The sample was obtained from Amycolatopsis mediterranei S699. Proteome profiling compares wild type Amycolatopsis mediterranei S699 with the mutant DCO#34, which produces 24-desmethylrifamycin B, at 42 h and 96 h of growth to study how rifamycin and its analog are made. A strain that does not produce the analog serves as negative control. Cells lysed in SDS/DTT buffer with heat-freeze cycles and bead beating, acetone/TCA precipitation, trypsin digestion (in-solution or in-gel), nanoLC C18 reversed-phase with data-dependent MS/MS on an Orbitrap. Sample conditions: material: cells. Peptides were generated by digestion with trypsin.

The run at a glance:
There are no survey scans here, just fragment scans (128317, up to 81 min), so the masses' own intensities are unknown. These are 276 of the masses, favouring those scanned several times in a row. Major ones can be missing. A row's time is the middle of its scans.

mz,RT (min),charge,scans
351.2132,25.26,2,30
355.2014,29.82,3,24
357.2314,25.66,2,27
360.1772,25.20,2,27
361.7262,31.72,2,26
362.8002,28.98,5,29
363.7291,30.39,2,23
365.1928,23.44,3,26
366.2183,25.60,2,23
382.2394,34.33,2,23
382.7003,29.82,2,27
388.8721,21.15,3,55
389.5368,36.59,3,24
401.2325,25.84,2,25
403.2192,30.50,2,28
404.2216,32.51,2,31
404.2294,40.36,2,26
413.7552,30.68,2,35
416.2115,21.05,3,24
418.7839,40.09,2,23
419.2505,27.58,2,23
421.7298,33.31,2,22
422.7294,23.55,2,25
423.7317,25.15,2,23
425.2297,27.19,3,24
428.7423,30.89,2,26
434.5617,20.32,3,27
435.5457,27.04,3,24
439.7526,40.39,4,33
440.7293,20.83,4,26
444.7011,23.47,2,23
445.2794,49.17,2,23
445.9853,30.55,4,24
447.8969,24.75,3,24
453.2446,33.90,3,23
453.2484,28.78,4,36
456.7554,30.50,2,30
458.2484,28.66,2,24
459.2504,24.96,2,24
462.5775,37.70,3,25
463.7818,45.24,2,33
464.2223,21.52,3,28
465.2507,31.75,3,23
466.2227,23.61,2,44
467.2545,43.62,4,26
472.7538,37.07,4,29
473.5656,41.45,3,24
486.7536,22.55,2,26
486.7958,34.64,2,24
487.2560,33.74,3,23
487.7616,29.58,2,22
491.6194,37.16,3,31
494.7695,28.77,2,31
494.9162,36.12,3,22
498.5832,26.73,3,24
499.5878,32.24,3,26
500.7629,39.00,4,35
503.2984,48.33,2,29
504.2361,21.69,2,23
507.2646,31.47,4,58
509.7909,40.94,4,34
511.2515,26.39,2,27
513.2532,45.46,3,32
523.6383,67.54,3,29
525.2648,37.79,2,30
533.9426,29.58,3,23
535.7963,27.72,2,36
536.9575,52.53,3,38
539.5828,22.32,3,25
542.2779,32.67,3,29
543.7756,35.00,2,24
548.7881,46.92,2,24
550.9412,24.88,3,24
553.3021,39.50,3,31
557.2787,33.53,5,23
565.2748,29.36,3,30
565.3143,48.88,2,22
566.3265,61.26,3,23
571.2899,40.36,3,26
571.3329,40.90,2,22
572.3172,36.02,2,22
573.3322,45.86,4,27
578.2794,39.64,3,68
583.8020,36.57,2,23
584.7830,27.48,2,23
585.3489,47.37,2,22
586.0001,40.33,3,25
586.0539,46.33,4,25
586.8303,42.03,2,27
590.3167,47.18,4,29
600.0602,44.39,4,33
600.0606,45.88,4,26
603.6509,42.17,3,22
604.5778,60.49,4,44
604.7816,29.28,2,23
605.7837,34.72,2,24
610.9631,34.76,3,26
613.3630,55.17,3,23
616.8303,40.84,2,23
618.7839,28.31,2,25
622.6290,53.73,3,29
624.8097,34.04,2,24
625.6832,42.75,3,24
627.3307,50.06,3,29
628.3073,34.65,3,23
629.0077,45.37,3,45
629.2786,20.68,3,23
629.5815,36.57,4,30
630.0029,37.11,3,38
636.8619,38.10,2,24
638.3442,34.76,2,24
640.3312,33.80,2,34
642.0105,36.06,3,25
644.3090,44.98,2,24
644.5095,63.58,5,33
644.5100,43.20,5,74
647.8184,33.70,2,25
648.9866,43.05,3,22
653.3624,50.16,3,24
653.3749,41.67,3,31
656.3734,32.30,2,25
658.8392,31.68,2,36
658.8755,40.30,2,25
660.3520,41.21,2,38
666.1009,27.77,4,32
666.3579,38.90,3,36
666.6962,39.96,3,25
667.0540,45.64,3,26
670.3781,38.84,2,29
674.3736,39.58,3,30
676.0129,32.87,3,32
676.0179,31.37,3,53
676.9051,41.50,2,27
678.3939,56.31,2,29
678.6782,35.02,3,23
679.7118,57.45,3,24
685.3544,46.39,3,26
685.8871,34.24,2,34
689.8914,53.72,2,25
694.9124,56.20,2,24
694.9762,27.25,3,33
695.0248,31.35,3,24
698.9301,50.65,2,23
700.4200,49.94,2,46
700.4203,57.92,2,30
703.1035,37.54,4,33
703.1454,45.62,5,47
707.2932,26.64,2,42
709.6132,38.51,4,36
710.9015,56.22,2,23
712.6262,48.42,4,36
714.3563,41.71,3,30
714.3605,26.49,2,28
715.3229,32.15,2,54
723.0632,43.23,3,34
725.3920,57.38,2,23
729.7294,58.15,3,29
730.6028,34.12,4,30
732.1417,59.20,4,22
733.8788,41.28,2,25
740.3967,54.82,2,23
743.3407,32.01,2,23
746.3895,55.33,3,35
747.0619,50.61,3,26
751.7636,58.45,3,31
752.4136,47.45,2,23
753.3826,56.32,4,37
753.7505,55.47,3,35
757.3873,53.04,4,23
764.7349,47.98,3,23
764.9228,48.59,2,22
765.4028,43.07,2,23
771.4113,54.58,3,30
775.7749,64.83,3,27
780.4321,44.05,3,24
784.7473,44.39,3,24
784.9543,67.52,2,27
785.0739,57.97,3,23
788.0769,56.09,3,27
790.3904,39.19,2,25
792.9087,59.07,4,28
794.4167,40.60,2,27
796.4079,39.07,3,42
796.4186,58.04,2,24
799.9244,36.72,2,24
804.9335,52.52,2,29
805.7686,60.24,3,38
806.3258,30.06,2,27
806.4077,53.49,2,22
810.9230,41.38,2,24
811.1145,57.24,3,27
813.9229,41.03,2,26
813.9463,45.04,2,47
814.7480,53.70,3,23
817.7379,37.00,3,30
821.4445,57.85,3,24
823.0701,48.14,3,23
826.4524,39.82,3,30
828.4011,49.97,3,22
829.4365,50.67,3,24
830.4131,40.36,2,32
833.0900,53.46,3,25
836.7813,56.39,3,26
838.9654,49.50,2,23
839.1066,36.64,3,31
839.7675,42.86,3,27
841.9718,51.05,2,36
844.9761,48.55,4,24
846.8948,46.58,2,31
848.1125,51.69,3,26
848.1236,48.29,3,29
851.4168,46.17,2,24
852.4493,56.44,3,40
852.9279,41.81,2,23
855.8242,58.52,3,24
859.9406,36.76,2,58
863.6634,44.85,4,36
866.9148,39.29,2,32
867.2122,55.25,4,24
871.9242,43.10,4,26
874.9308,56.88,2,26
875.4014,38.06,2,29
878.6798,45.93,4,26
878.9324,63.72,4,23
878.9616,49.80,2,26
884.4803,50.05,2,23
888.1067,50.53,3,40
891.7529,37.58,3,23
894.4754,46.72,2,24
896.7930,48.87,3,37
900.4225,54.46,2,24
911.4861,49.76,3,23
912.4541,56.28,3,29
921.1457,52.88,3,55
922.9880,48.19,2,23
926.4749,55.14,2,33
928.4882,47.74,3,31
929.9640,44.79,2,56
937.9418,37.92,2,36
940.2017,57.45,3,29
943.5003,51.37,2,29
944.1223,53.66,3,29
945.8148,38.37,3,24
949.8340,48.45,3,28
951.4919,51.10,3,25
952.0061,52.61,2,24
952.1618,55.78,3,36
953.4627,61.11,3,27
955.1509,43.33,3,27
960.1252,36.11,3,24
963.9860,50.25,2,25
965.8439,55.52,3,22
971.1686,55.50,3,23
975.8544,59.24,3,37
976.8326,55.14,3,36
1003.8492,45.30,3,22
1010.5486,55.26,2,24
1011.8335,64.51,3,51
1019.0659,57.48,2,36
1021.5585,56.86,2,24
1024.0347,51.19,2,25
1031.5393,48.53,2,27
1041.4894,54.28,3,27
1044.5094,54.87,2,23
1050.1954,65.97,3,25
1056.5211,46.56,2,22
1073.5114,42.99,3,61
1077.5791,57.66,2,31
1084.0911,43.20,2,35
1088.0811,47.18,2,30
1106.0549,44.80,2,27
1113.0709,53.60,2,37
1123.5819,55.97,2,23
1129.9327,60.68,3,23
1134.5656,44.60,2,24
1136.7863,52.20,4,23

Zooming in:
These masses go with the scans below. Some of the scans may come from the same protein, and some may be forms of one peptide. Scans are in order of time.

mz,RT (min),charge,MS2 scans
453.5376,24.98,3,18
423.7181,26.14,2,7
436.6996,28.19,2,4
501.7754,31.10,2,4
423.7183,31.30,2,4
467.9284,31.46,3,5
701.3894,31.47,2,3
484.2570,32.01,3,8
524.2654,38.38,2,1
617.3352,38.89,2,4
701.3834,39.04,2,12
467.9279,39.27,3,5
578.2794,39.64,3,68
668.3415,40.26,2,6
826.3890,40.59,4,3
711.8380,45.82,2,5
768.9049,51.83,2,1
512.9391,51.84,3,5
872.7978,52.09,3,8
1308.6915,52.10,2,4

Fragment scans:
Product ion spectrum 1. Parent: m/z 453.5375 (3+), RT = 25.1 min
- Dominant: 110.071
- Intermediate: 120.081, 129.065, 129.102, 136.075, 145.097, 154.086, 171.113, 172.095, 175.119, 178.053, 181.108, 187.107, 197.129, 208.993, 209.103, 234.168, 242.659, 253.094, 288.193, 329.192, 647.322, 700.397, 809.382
Fragment annotation: no ion series assigned
Shortlist: no confident match

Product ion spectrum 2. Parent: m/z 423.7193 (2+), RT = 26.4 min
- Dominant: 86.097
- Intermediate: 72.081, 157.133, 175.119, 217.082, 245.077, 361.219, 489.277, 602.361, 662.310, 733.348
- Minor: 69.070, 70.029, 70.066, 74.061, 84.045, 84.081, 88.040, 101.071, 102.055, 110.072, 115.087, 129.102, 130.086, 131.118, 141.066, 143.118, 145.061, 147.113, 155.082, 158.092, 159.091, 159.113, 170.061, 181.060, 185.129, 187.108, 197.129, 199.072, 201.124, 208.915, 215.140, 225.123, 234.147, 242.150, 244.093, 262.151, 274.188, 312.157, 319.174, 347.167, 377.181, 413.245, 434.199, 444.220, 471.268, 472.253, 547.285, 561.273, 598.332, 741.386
Fragment annotation:
72.081  immonium V
84.045  immonium E-H2O
86.097  immonium L/I
88.040  a(1)
101.071  immonium Q
102.055  immonium E
158.092  y(1)-NH3
159.113  internal SV-CO
175.119  y(1)
187.108  internal SV
217.082  a(2)
242.150  internal LQ
245.077  b(2)
274.188  y(2)
361.219  y(3)
471.268  y(4)-H2O
472.253  y(4)-NH3
489.277  y(4)
602.361  y(5)
Shortlist:
#1 DELQSVR, 0.99
From: Ribosome-recycling factor (frr, A0A9R0NTW1)

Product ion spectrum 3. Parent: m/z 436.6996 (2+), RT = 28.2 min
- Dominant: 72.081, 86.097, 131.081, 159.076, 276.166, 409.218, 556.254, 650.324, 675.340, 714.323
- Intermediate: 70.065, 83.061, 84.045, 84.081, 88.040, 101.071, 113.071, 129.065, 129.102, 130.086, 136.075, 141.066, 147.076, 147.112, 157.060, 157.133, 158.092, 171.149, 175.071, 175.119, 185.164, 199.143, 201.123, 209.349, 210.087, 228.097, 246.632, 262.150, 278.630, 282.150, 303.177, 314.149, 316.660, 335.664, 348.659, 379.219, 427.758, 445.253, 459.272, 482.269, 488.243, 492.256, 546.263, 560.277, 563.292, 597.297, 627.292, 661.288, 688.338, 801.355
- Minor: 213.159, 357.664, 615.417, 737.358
Fragment annotation:
131.081  a(2)
141.066  b(2)-H2O
158.092  y(1)-NH3
159.076  b(2)
175.119  y(1)
228.097  b(3)-H2O
246.632  y(4)-CH4SO++
262.150  y(2)
278.630  y(4)++
282.150  y(5)-CH4SO++
314.149  y(5)++
348.659  y(6)-H2O++
357.664  y(6)++
409.218  y(3)
492.256  y(4)-CH4SO
556.254  y(4)
563.292  y(5)-CH4SO
627.292  y(5)
650.324  y(6)-CH4SO
714.323  y(6)
737.358  y(7)-CH4SO
801.355  y(7)
Shortlist:
#1 ASSAM[+15.9949]FSR, 0.99
From: Ribosome-recycling factor (frr, A0A9R0NTW1)

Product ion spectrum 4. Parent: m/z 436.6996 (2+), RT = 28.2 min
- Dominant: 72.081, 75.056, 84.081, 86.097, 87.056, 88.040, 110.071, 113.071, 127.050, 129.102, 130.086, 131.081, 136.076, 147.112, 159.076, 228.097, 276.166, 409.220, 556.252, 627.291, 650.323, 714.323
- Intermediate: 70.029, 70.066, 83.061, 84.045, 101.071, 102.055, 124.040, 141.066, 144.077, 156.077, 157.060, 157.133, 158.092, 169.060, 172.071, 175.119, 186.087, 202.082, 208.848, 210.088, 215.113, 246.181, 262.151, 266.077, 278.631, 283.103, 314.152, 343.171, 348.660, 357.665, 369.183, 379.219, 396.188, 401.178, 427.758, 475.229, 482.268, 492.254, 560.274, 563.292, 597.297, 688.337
The same precursor as scan 3 and at about the same time. Recurring here: that scan's y(2), y(3), y(4), y(4)++, y(5), y(5)++, y(6) and y(6)++.
Fragment annotation:
131.081  a(2)
141.066  b(2)-H2O
158.092  y(1)-NH3
159.076  b(2)
175.119  y(1)
228.097  b(3)-H2O
262.151  y(2)
278.631  y(4)++
314.152  y(5)++
348.660  y(6)-H2O++
357.665  y(6)++
369.183  y(7)-CH4SO++
401.178  y(7)++
409.220  y(3)
492.254  y(4)-CH4SO
556.252  y(4)
563.292  y(5)-CH4SO
627.291  y(5)
650.323  y(6)-CH4SO
714.323  y(6)
Shortlist:
#1 ASSAM[+15.9949]FSR, 0.99
From: Ribosome-recycling factor (frr, A0A9R0NTW1)

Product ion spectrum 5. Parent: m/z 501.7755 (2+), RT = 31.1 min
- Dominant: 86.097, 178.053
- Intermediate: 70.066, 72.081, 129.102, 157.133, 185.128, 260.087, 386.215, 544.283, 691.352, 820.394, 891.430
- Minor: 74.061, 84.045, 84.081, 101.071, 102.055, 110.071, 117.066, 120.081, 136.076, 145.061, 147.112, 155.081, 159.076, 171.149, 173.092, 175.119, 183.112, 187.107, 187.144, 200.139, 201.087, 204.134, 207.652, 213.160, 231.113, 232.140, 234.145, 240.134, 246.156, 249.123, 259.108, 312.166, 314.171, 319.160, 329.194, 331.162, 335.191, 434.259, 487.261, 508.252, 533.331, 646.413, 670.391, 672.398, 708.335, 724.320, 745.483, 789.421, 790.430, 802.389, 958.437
Fragment annotation:
70.066  immonium P
74.061  immonium T
86.097  immonium L/I
157.133  a(2)
175.119  y(1)
185.128  b(2)
232.140  y(2)
312.166  y(3)-NH3
329.194  y(3)
386.215  y(4)
Shortlist:
#1 IATM[+15.9949]LAGPGR, 0.50
From: Condensation domain-containing protein (RAM_18470, A0A9R0U917), if the peptide is right

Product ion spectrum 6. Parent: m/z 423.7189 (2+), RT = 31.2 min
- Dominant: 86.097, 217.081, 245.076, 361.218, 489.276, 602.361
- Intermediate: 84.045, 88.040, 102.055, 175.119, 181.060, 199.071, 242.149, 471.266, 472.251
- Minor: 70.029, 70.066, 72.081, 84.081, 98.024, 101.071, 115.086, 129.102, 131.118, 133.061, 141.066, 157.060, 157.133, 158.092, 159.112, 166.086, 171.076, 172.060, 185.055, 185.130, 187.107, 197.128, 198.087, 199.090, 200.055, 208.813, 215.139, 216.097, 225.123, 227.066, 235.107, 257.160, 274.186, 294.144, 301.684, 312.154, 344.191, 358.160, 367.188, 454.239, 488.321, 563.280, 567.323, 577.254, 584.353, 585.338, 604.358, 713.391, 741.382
The same precursor as scan 2, but 5 min later. Recurring here: that scan's b(2), y(1), y(2), y(3), y(4) and y(5).
Fragment annotation:
72.081  immonium V
84.045  immonium E-H2O
86.097  immonium L/I
88.040  a(1)
101.071  immonium Q
102.055  immonium E
158.092  y(1)-NH3
159.112  internal SV-CO
175.119  y(1)
187.107  internal SV
198.087  internal QS-H2O
216.097  internal QS
217.081  a(2)
227.066  b(2)-H2O
242.149  internal LQ
245.076  b(2)
257.160  y(2)-NH3
274.186  y(2)
301.684  y(5)++
344.191  y(3)-NH3
358.160  b(3)
361.218  y(3)
471.266  y(4)-H2O
472.251  y(4)-NH3
489.276  y(4)
584.353  y(5)-H2O
585.338  y(5)-NH3
602.361  y(5)
713.391  y(6)-H2O
Shortlist:
#1 DELQSVR, 0.99
From: Ribosome-recycling factor (frr, A0A9R0NTW1)

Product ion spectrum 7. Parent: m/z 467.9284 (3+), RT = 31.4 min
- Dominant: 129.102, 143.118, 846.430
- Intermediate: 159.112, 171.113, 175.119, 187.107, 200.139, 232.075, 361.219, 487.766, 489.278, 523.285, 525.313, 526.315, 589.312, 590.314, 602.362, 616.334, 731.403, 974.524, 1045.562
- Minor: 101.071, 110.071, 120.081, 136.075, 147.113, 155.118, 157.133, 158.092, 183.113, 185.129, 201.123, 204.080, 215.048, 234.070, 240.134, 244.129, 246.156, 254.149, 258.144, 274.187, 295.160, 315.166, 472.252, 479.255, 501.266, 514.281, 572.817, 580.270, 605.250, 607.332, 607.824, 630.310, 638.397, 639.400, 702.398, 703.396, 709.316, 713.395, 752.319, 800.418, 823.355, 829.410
Against scan 2, the neutral mass is about 555.34 Da heavier. Shared peaks include scan 2's y(1), y(2), y(3), y(4) and y(5). Moved by the same mass: scan 2's b(2) to 800.418 (b(8) here).
Fragment annotation:
101.071  immonium Q
143.118  a(2)
158.092  y(1)-NH3
159.112  internal VS-CO
171.113  b(2)
175.119  y(1)
187.107  internal VS
200.139  internal AK
240.134  b(3)-H2O
244.129  internal KD
258.144  b(3)
274.187  y(2)
315.166  internal AKD
361.219  y(3)
472.252  y(4)-NH3
479.255  y(8)-NH3++
487.766  y(8)++
489.278  y(4)
514.281  y(9)-H2O++
523.285  y(9)++
572.817  y(10)++
602.362  y(5)
607.332  y(11)-H2O++
607.824  y(11)-NH3++
616.334  y(11)++
713.395  y(6)-H2O
731.403  y(6)
800.418  b(8)
829.410  y(7)-NH3
846.430  y(7)
974.524  y(8)
1045.562  y(9)
Shortlist:
#1 AVSVAKDELQSVR, 0.99
From: Ribosome-recycling factor (frr, A0A9R0NTW1)

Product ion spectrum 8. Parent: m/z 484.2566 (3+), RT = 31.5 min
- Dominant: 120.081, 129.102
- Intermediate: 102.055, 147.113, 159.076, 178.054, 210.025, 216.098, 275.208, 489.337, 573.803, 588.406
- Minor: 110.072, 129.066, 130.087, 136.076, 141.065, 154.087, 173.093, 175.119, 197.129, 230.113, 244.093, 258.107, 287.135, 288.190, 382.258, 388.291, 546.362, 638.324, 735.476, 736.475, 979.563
Fragment annotation: no ion series assigned
Shortlist: no reliable match

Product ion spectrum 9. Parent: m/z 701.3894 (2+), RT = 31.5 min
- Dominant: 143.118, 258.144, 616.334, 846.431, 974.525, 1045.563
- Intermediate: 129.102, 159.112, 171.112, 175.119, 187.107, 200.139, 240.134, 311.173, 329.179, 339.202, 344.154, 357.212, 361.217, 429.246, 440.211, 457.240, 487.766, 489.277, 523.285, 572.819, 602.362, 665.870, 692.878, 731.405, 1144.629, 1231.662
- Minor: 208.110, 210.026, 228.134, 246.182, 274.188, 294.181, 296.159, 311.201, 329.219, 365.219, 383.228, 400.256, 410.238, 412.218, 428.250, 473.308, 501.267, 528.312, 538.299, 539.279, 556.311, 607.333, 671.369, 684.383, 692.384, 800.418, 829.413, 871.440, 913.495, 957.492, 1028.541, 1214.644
The same neutral mass as scan 7, in a different charge state and at about the same time. The peaks in common include scan 7's y(6), y(7), y(8), y(8)++, y(9), y(9)++, y(10)++ and y(11)++.
Fragment annotation:
143.118  a(2)
159.112  internal VS-CO
171.112  b(2)
175.119  y(1)
187.107  internal VS
200.139  internal AK
240.134  b(3)-H2O
258.144  b(3)
274.188  y(2)
311.173  internal LQS-H2O
329.179  internal LQS
329.219  a(4)
339.202  b(4)-H2O
357.212  b(4)
361.217  y(3)
400.256  a(5)
410.238  b(5)-H2O
428.250  b(5)
487.766  y(8)++
489.277  y(4)
523.285  y(9)++
572.819  y(10)++
602.362  y(5)
607.333  y(11)-H2O++
616.334  y(11)++
665.870  y(12)++
671.369  b(7)
692.384  precursor-H2O++
692.878  precursor-NH3++
731.405  y(6)
800.418  b(8)
846.431  y(7)
913.495  b(9)
957.492  y(8)-NH3
974.525  y(8)
1028.541  y(9)-NH3
1045.563  y(9)
1144.629  y(10)
1214.644  y(11)-NH3
1231.662  y(11)
Shortlist:
#1 AVSVAKDELQSVR, 0.99
From: Ribosome-recycling factor (frr, A0A9R0NTW1)

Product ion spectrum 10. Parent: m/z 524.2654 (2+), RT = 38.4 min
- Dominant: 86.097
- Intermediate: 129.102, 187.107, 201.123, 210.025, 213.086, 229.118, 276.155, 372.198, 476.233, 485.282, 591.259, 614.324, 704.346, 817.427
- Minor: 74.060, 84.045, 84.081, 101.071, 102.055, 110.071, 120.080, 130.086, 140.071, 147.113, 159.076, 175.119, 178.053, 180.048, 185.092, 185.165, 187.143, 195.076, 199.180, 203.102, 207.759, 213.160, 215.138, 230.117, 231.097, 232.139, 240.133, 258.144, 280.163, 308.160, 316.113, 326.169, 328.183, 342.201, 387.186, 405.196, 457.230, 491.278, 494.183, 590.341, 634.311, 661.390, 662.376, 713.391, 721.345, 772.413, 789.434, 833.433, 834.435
Fragment annotation:
74.060  immonium T
84.045  immonium E-H2O
84.081  immonium K-NH3
86.097  immonium L/I
102.055  a(1)
129.102  y(1)-H2O
130.086  y(1)-NH3
147.113  y(1)
187.143  internal TL-CO
201.123  internal LD-CO
203.102  a(2)
213.086  b(2)-H2O
215.138  internal TL
229.118  internal LD
231.097  b(2)
258.144  y(2)-H2O
276.155  y(2)
316.113  internal DAE
326.169  b(3)-H2O
342.201  internal LLD
387.186  y(3)-H2O
405.196  y(3)
476.233  y(4)
591.259  y(5)
704.346  y(6)
817.427  y(7)
Shortlist:
#1 ETLLDAEEK, 0.99
From: Ribosome-recycling factor (frr, A0A9R0NTW1)

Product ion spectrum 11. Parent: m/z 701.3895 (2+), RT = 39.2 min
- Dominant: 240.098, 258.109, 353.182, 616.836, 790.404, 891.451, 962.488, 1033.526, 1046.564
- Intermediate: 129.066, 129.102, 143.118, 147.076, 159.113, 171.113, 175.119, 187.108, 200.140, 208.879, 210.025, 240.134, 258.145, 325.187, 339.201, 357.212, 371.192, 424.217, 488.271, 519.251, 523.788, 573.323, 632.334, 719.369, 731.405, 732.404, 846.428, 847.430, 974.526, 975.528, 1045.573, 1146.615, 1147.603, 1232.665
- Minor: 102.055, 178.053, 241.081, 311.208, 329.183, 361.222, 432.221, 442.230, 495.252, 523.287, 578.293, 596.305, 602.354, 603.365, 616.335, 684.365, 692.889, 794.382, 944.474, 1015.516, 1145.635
Same precursor as scan 9, but 8 min later. The peaks in common include that scan's y(1), y(3), y(6), y(7), y(8), y(9), y(9)++ and y(11)++.
Fragment annotation:
102.055  immonium E
143.118  a(2)
171.113  b(2)
175.119  y(1)
240.134  b(3)-H2O
258.145  b(3)
339.201  b(4)-H2O
357.212  b(4)
361.222  y(3)
523.287  y(9)++
616.335  y(11)++
731.405  y(6)
846.428  y(7)
974.526  y(8)
1045.573  y(9)
Shortlist:
#1 AVSVAKDELQSVR, 0.99
From: Ribosome-recycling factor (frr, A0A9R0NTW1)
Apparently also in the isolation window: EQIAATASISAADR, charge 2, m/z 702.36; its peaks: b(2) 258.109, b(3) 371.192, y(4) 432.221, b(4) 442.230, y(5) 519.251, y(6) 632.334, y(7) 719.369, y(8) 790.404, y(9) 891.451, y(10) 962.488, y(11) 1033.526, y(12) 1146.615

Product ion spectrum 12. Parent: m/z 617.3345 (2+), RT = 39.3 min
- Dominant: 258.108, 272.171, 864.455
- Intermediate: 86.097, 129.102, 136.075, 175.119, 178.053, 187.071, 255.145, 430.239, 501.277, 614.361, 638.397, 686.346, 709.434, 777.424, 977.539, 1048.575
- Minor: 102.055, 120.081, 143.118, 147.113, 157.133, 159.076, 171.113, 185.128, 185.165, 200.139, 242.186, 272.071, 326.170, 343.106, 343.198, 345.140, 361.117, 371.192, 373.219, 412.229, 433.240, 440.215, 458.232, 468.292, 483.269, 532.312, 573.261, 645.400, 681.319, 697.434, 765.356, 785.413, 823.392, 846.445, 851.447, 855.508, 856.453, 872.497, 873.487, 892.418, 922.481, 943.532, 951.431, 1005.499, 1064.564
Fragment annotation:
86.097  immonium L/I
136.075  immonium Y
175.119  y(1)
255.145  y(2)-NH3
272.171  y(2)
343.198  internal SAAL
697.434  y(7)
855.508  y(9)
Shortlist:
#1 SGYASAALLAGPR, 0.60
From: Glycoside-hydrolase family GH114 TIM-barrel domain-containing protein (RAM_38045, A0A9R0UCP1), if the peptide is right
Apparently also in the isolation window: GEALSYLAGTPR, charge 2, m/z 617.83; its peaks: b(2) 187.071, b(3) 258.108, b(4) 371.192, y(3) 373.219, y(4) 430.239, y(5) 501.277, y(6) 614.361, y(7) 777.424, y(8) 864.455, y(9) 977.539, y(10) 1048.575

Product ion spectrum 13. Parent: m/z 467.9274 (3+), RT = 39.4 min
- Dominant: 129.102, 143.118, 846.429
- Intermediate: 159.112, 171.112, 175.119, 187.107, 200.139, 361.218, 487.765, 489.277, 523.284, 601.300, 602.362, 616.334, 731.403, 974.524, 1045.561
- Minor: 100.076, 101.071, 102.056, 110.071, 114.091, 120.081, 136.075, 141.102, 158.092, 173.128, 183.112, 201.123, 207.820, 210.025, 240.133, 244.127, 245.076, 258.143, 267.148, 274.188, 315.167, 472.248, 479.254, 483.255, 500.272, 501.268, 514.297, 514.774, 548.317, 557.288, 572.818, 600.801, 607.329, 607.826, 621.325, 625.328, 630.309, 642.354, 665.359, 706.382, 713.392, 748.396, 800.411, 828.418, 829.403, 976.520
The same precursor as scan 7, but 8 min later. The peaks in common include that scan's y(6), y(7), y(8), y(8)++, y(9), y(9)++, y(10)++ and y(11)++.
Fragment annotation:
101.071  immonium Q
102.056  immonium E
143.118  a(2)
158.092  y(1)-NH3
159.112  internal VS-CO
171.112  b(2)
175.119  y(1)
187.107  internal VS
200.139  internal AK
240.133  b(3)-H2O
244.127  internal KD
245.076  internal DE
258.143  b(3)
274.188  y(2)
315.167  internal AKD
361.218  y(3)
472.248  y(4)-NH3
479.254  y(8)-NH3++
487.765  y(8)++
489.277  y(4)
514.774  y(9)-NH3++
523.284  y(9)++
572.818  y(10)++
602.362  y(5)
607.329  y(11)-H2O++
607.826  y(11)-NH3++
616.334  y(11)++
713.392  y(6)-H2O
731.403  y(6)
800.411  b(8)
828.418  y(7)-H2O
829.403  y(7)-NH3
846.429  y(7)
974.524  y(8)
1045.561  y(9)
Shortlist:
#1 AVSVAKDELQSVR, 0.99
From: Ribosome-recycling factor (frr, A0A9R0NTW1)

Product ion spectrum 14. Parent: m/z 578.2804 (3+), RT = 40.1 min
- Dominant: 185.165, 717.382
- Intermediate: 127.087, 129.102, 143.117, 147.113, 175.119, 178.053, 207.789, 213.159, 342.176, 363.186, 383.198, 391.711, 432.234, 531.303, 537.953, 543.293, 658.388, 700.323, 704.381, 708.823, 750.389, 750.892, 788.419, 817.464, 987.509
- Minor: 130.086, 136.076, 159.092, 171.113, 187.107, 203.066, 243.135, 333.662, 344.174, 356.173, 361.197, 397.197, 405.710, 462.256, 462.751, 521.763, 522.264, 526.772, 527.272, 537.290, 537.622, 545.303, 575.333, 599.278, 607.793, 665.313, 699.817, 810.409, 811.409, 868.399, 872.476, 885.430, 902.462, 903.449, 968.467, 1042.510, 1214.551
Fragment annotation: no ion series assigned
Shortlist: no confident match

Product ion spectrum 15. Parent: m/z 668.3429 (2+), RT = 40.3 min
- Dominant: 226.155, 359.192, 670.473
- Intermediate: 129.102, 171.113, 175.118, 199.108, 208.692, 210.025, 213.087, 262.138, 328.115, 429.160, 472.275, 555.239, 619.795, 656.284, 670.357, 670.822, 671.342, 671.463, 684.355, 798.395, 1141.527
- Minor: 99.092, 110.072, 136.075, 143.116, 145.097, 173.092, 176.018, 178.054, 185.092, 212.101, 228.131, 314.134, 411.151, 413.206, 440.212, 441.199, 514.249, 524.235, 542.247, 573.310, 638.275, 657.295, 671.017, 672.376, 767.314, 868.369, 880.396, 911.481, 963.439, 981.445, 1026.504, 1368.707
Fragment annotation: no ion series assigned
Shortlist: unassigned

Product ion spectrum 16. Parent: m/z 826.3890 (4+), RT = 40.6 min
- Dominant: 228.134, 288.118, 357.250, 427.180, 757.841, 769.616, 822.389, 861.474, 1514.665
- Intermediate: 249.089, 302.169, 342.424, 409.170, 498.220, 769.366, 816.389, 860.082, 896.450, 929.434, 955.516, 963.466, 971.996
Fragment annotation: no ion series assigned
Shortlist: unidentified

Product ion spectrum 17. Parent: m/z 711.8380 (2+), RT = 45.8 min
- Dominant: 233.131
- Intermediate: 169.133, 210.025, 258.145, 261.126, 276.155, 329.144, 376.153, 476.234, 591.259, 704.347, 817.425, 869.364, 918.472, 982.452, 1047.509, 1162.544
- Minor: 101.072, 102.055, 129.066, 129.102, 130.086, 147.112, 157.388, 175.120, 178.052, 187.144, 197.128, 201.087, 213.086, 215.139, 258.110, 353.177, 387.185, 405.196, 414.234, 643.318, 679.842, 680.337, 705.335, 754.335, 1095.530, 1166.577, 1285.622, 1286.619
Relative to scan 10, this peptide measures about 375.15 Da heavier. Shared peaks include that scan's y(1), y(2), y(3), y(4), y(5), y(6) and y(7).
Fragment annotation:
102.055  immonium E
129.102  y(1)-H2O
130.086  y(1)-NH3
147.112  y(1)
187.144  internal TL-CO
197.128  b(2)-CH4SO
201.087  internal AE
215.139  internal TL
233.131  a(2)
258.145  y(2)-H2O
261.126  b(2)
276.155  y(2)
376.153  b(3)
387.185  y(3)-H2O
405.196  y(3)
476.234  y(4)
591.259  y(5)
704.347  y(6)
817.425  y(7)
918.472  y(8)
1047.509  y(9)
1162.544  y(10)
Shortlist:
#1 M[+15.9949]IDETLLDAEEK, 0.99
From: Ribosome-recycling factor (frr, A0A9R0NTW1)

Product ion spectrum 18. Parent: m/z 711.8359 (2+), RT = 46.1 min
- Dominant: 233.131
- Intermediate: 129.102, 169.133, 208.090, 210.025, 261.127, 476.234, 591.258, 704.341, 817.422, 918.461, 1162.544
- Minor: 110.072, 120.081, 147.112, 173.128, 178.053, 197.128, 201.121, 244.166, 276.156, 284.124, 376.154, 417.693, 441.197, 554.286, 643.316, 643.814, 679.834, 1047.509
Same precursor as scan 17 and at about the same time. Shared peaks include that scan's y(2), y(4), y(5), y(6), y(7), y(8), y(9) and y(10).
Fragment annotation:
129.102  y(1)-H2O
147.112  y(1)
197.128  b(2)-CH4SO
233.131  a(2)
261.127  b(2)
276.156  y(2)
376.154  b(3)
441.197  b(4)-CH4SO
476.234  y(4)
591.258  y(5)
679.834  precursor-CH4SO++
704.341  y(6)
817.422  y(7)
918.461  y(8)
1047.509  y(9)
1162.544  y(10)
Shortlist:
#1 M[+15.9949]IDETLLDAEEK, 0.99
From: Ribosome-recycling factor (frr, A0A9R0NTW1)

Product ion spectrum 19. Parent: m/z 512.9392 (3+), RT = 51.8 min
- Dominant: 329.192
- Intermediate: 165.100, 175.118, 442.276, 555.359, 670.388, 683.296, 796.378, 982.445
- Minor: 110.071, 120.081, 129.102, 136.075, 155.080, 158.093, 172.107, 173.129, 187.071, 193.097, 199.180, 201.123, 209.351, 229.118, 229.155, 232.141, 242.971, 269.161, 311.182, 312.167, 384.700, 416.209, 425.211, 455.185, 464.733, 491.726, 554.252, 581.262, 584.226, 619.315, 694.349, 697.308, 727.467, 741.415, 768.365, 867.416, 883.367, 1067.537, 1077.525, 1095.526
Fragment annotation:
110.071  immonium H
155.080  internal PG
158.093  y(1)-NH3
165.100  y(3)++
175.118  y(1)
187.071  internal AD
201.123  internal DL-CO
229.118  internal DL
232.141  y(2)
311.182  y(3)-H2O
312.167  y(3)-NH3
329.192  y(3)
425.211  b(4)
442.276  y(4)
455.185  internal STHE
491.726  b(9)++
554.252  b(5)
555.359  y(5)
670.388  y(6)
683.296  b(6)
741.415  y(7)
796.378  b(7)
867.416  b(8)
982.445  b(9)
1067.537  a(10)
1077.525  b(10)-H2O
1095.526  b(10)
Shortlist:
#1 VSTHEELADLIPGR, 0.99
From: Lrp/AsnC family transcriptional regulator (RAM_11230, A0A9R0U7K5)

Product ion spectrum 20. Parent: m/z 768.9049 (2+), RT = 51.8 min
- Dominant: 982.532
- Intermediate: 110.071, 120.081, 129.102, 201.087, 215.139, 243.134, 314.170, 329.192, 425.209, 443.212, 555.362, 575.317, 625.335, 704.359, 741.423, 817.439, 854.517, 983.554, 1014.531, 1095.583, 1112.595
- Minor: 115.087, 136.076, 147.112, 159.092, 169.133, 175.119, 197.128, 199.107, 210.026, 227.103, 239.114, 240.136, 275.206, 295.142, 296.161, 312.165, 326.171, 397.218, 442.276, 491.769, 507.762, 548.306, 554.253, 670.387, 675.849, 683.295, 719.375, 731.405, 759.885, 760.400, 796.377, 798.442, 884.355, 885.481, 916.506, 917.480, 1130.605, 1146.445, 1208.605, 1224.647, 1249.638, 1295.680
The same neutral mass as scan 19, in a different charge state and at about the same time. The peaks in common include scan 19's b(6), b(7), y(1), y(3), y(4), y(5), y(6) and y(7).
Fragment annotation:
110.071  immonium H
175.119  y(1)
239.114  internal TH
312.165  y(3)-NH3
329.192  y(3)
397.218  a(4)
425.209  b(4)
442.276  y(4)
554.253  b(5)
555.362  y(5)
625.335  y(11)++
670.387  y(6)
675.849  y(12)++
683.295  b(6)
719.375  y(13)++
741.423  y(7)
759.885  precursor-H2O++
760.400  precursor-NH3++
796.377  b(7)
854.517  y(8)
983.554  y(9)
1095.583  y(10)-NH3
1112.595  y(10)
1208.605  b(11)
1249.638  y(11)
Shortlist:
#1 VSTHEELADLIPGR, 0.99
From: Lrp/AsnC family transcriptional regulator (RAM_11230, A0A9R0U7K5)
Apparently also in the isolation window: EIAELPSPNEVALR, charge 2, m/z 769.42; its peaks: b(2) 243.134, b(3) 314.170, b(4) 443.212, y(7) 798.442, y(8) 885.481, y(9) 982.532, y(11) 1224.647

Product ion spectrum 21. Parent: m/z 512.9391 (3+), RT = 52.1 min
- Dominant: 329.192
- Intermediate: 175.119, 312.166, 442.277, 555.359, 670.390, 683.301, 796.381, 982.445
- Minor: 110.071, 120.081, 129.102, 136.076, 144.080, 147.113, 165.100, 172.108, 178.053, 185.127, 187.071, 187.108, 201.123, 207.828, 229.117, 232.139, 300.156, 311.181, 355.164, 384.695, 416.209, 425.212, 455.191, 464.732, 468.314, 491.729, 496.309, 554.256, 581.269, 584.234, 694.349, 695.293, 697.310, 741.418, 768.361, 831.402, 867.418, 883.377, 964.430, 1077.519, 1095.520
The same neutral mass as scan 20, at another charge and at about the same time. Recurring here: scan 20's b(6), b(7), y(1), y(3), y(4), y(5), y(6) and y(7).
Fragment annotation:
110.071  immonium H
165.100  y(3)++
175.119  y(1)
185.127  internal LA
187.071  internal AD
187.108  b(2)
201.123  internal DL-CO
229.117  internal DL
232.139  y(2)
300.156  internal LAD
311.181  y(3)-H2O
312.166  y(3)-NH3
329.192  y(3)
425.212  b(4)
442.277  y(4)
491.729  b(9)++
554.256  b(5)
555.359  y(5)
670.390  y(6)
683.301  b(6)
741.418  y(7)
796.381  b(7)
867.418  b(8)
964.430  b(9)-H2O
982.445  b(9)
1077.519  b(10)-H2O
1095.520  b(10)
Shortlist:
#1 VSTHEELADLIPGR, 0.99
From: Lrp/AsnC family transcriptional regulator (RAM_11230, A0A9R0U7K5)

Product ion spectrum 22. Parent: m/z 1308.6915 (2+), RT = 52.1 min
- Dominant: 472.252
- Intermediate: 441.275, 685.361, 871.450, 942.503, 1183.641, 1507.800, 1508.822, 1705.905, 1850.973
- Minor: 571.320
Fragment annotation:
441.275  b(4)
472.252  y(4)
571.320  y(5)
685.361  y(6)
871.450  y(8)
942.503  y(9)
1183.641  y(11)
1507.800  y(14)
1705.905  y(16)
Shortlist:
#1 IVVEYYGSPTPLNQLASVNVPEAR, 0.90
From: Ribosome-recycling factor (frr, A0A9R0NTW1)

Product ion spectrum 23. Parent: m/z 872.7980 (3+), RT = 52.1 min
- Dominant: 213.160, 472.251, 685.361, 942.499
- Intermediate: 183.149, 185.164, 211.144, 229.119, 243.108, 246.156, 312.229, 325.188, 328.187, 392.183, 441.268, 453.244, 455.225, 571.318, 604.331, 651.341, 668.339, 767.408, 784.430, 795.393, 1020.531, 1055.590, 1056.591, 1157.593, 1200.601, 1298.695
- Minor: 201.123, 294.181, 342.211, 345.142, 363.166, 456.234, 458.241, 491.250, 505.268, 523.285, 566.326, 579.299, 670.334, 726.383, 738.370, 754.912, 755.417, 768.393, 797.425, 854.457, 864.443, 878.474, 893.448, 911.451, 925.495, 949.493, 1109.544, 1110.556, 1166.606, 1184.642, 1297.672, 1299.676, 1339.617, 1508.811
The same neutral mass as scan 22, in a different charge state and at about the same time. Shared peaks include that scan's b(4), y(4), y(5), y(6) and y(9).
Fragment annotation:
183.149  internal PL-CO
185.164  a(2)
201.123  internal VE-CO
211.144  internal PL
213.160  b(2)
229.119  internal VE
243.108  internal NQ
246.156  y(2)
312.229  b(3)
325.188  internal PLN
328.187  internal VVE
392.183  internal VEY
441.268  b(4)
453.244  internal PLNQ
455.225  y(4)-NH3
472.251  y(4)
491.250  internal VVEY
523.285  internal PTPLN
566.326  internal PLNQL
571.318  y(5)
604.331  b(5)
651.341  internal PTPLNQ
668.339  y(6)-NH3
685.361  y(6)
767.408  b(6)
784.430  y(7)
893.448  b(8)-H2O
911.451  b(8)
925.495  y(18)++
942.499  y(9)
1055.590  y(10)
1109.544  b(10)
1110.556  b(10) isotope
1166.606  y(11)-NH3
1297.672  y(12)
Shortlist:
#1 IVVEYYGSPTPLNQLASVNVPEAR, 0.99
From: Ribosome-recycling factor (frr, A0A9R0NTW1)
Apparently also in the isolation window: FNTLLHAADDLQLFK, charge 2, m/z 873.47; its peaks: y(2) 294.181, b(3) 363.166, b(7) 797.425, y(8) 949.493, y(9) 1020.531, y(10) 1157.593

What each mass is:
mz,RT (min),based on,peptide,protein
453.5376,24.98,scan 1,unlabelled,-
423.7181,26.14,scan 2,DELQSVR,frr
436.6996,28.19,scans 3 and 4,ASSAM[+15.9949]FSR,frr
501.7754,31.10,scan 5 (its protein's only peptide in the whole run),IATM[+15.9949]LAGPGR (only a guess),"Condensation domain-containing protein (A0A9R0U917), if the peptide is right (rests on one peptide)"
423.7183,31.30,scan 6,DELQSVR,frr
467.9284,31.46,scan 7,AVSVAKDELQSVR,frr
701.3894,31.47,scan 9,AVSVAKDELQSVR,frr
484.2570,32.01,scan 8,unlabelled,-
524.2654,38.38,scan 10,ETLLDAEEK,frr
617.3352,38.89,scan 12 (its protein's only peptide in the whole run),SGYASAALLAGPR (uncertain),"Glycoside-hydrolase family GH114 TIM-barrel domain-containing protein (A0A9R0UCP1), if the peptide is right (rests on one peptide)"
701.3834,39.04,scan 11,AVSVAKDELQSVR,frr
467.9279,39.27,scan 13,AVSVAKDELQSVR,frr
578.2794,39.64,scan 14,unlabelled,-
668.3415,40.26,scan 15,unlabelled,-
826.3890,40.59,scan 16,unlabelled,-
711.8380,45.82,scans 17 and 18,M[+15.9949]IDETLLDAEEK,frr
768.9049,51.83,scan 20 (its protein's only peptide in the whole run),VSTHEELADLIPGR,Lrp/AsnC family transcriptional regulator (A0A9R0U7K5) (rests on one peptide)
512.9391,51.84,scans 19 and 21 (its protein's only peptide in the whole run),VSTHEELADLIPGR,Lrp/AsnC family transcriptional regulator (A0A9R0U7K5) (rests on one peptide)
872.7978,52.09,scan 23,IVVEYYGSPTPLNQLASVNVPEAR,frr
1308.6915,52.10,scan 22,IVVEYYGSPTPLNQLASVNVPEAR,frr

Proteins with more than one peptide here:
- Scans 2, 3, 4, 6, 7, 9, 10, 11, 13, 17, 18, 22 and 23: 6 peptides of Ribosome-recycling factor (frr, A0A9R0NTW1). These scans cover residues 1-12, 16-28 and 32-63 of its 185 residues.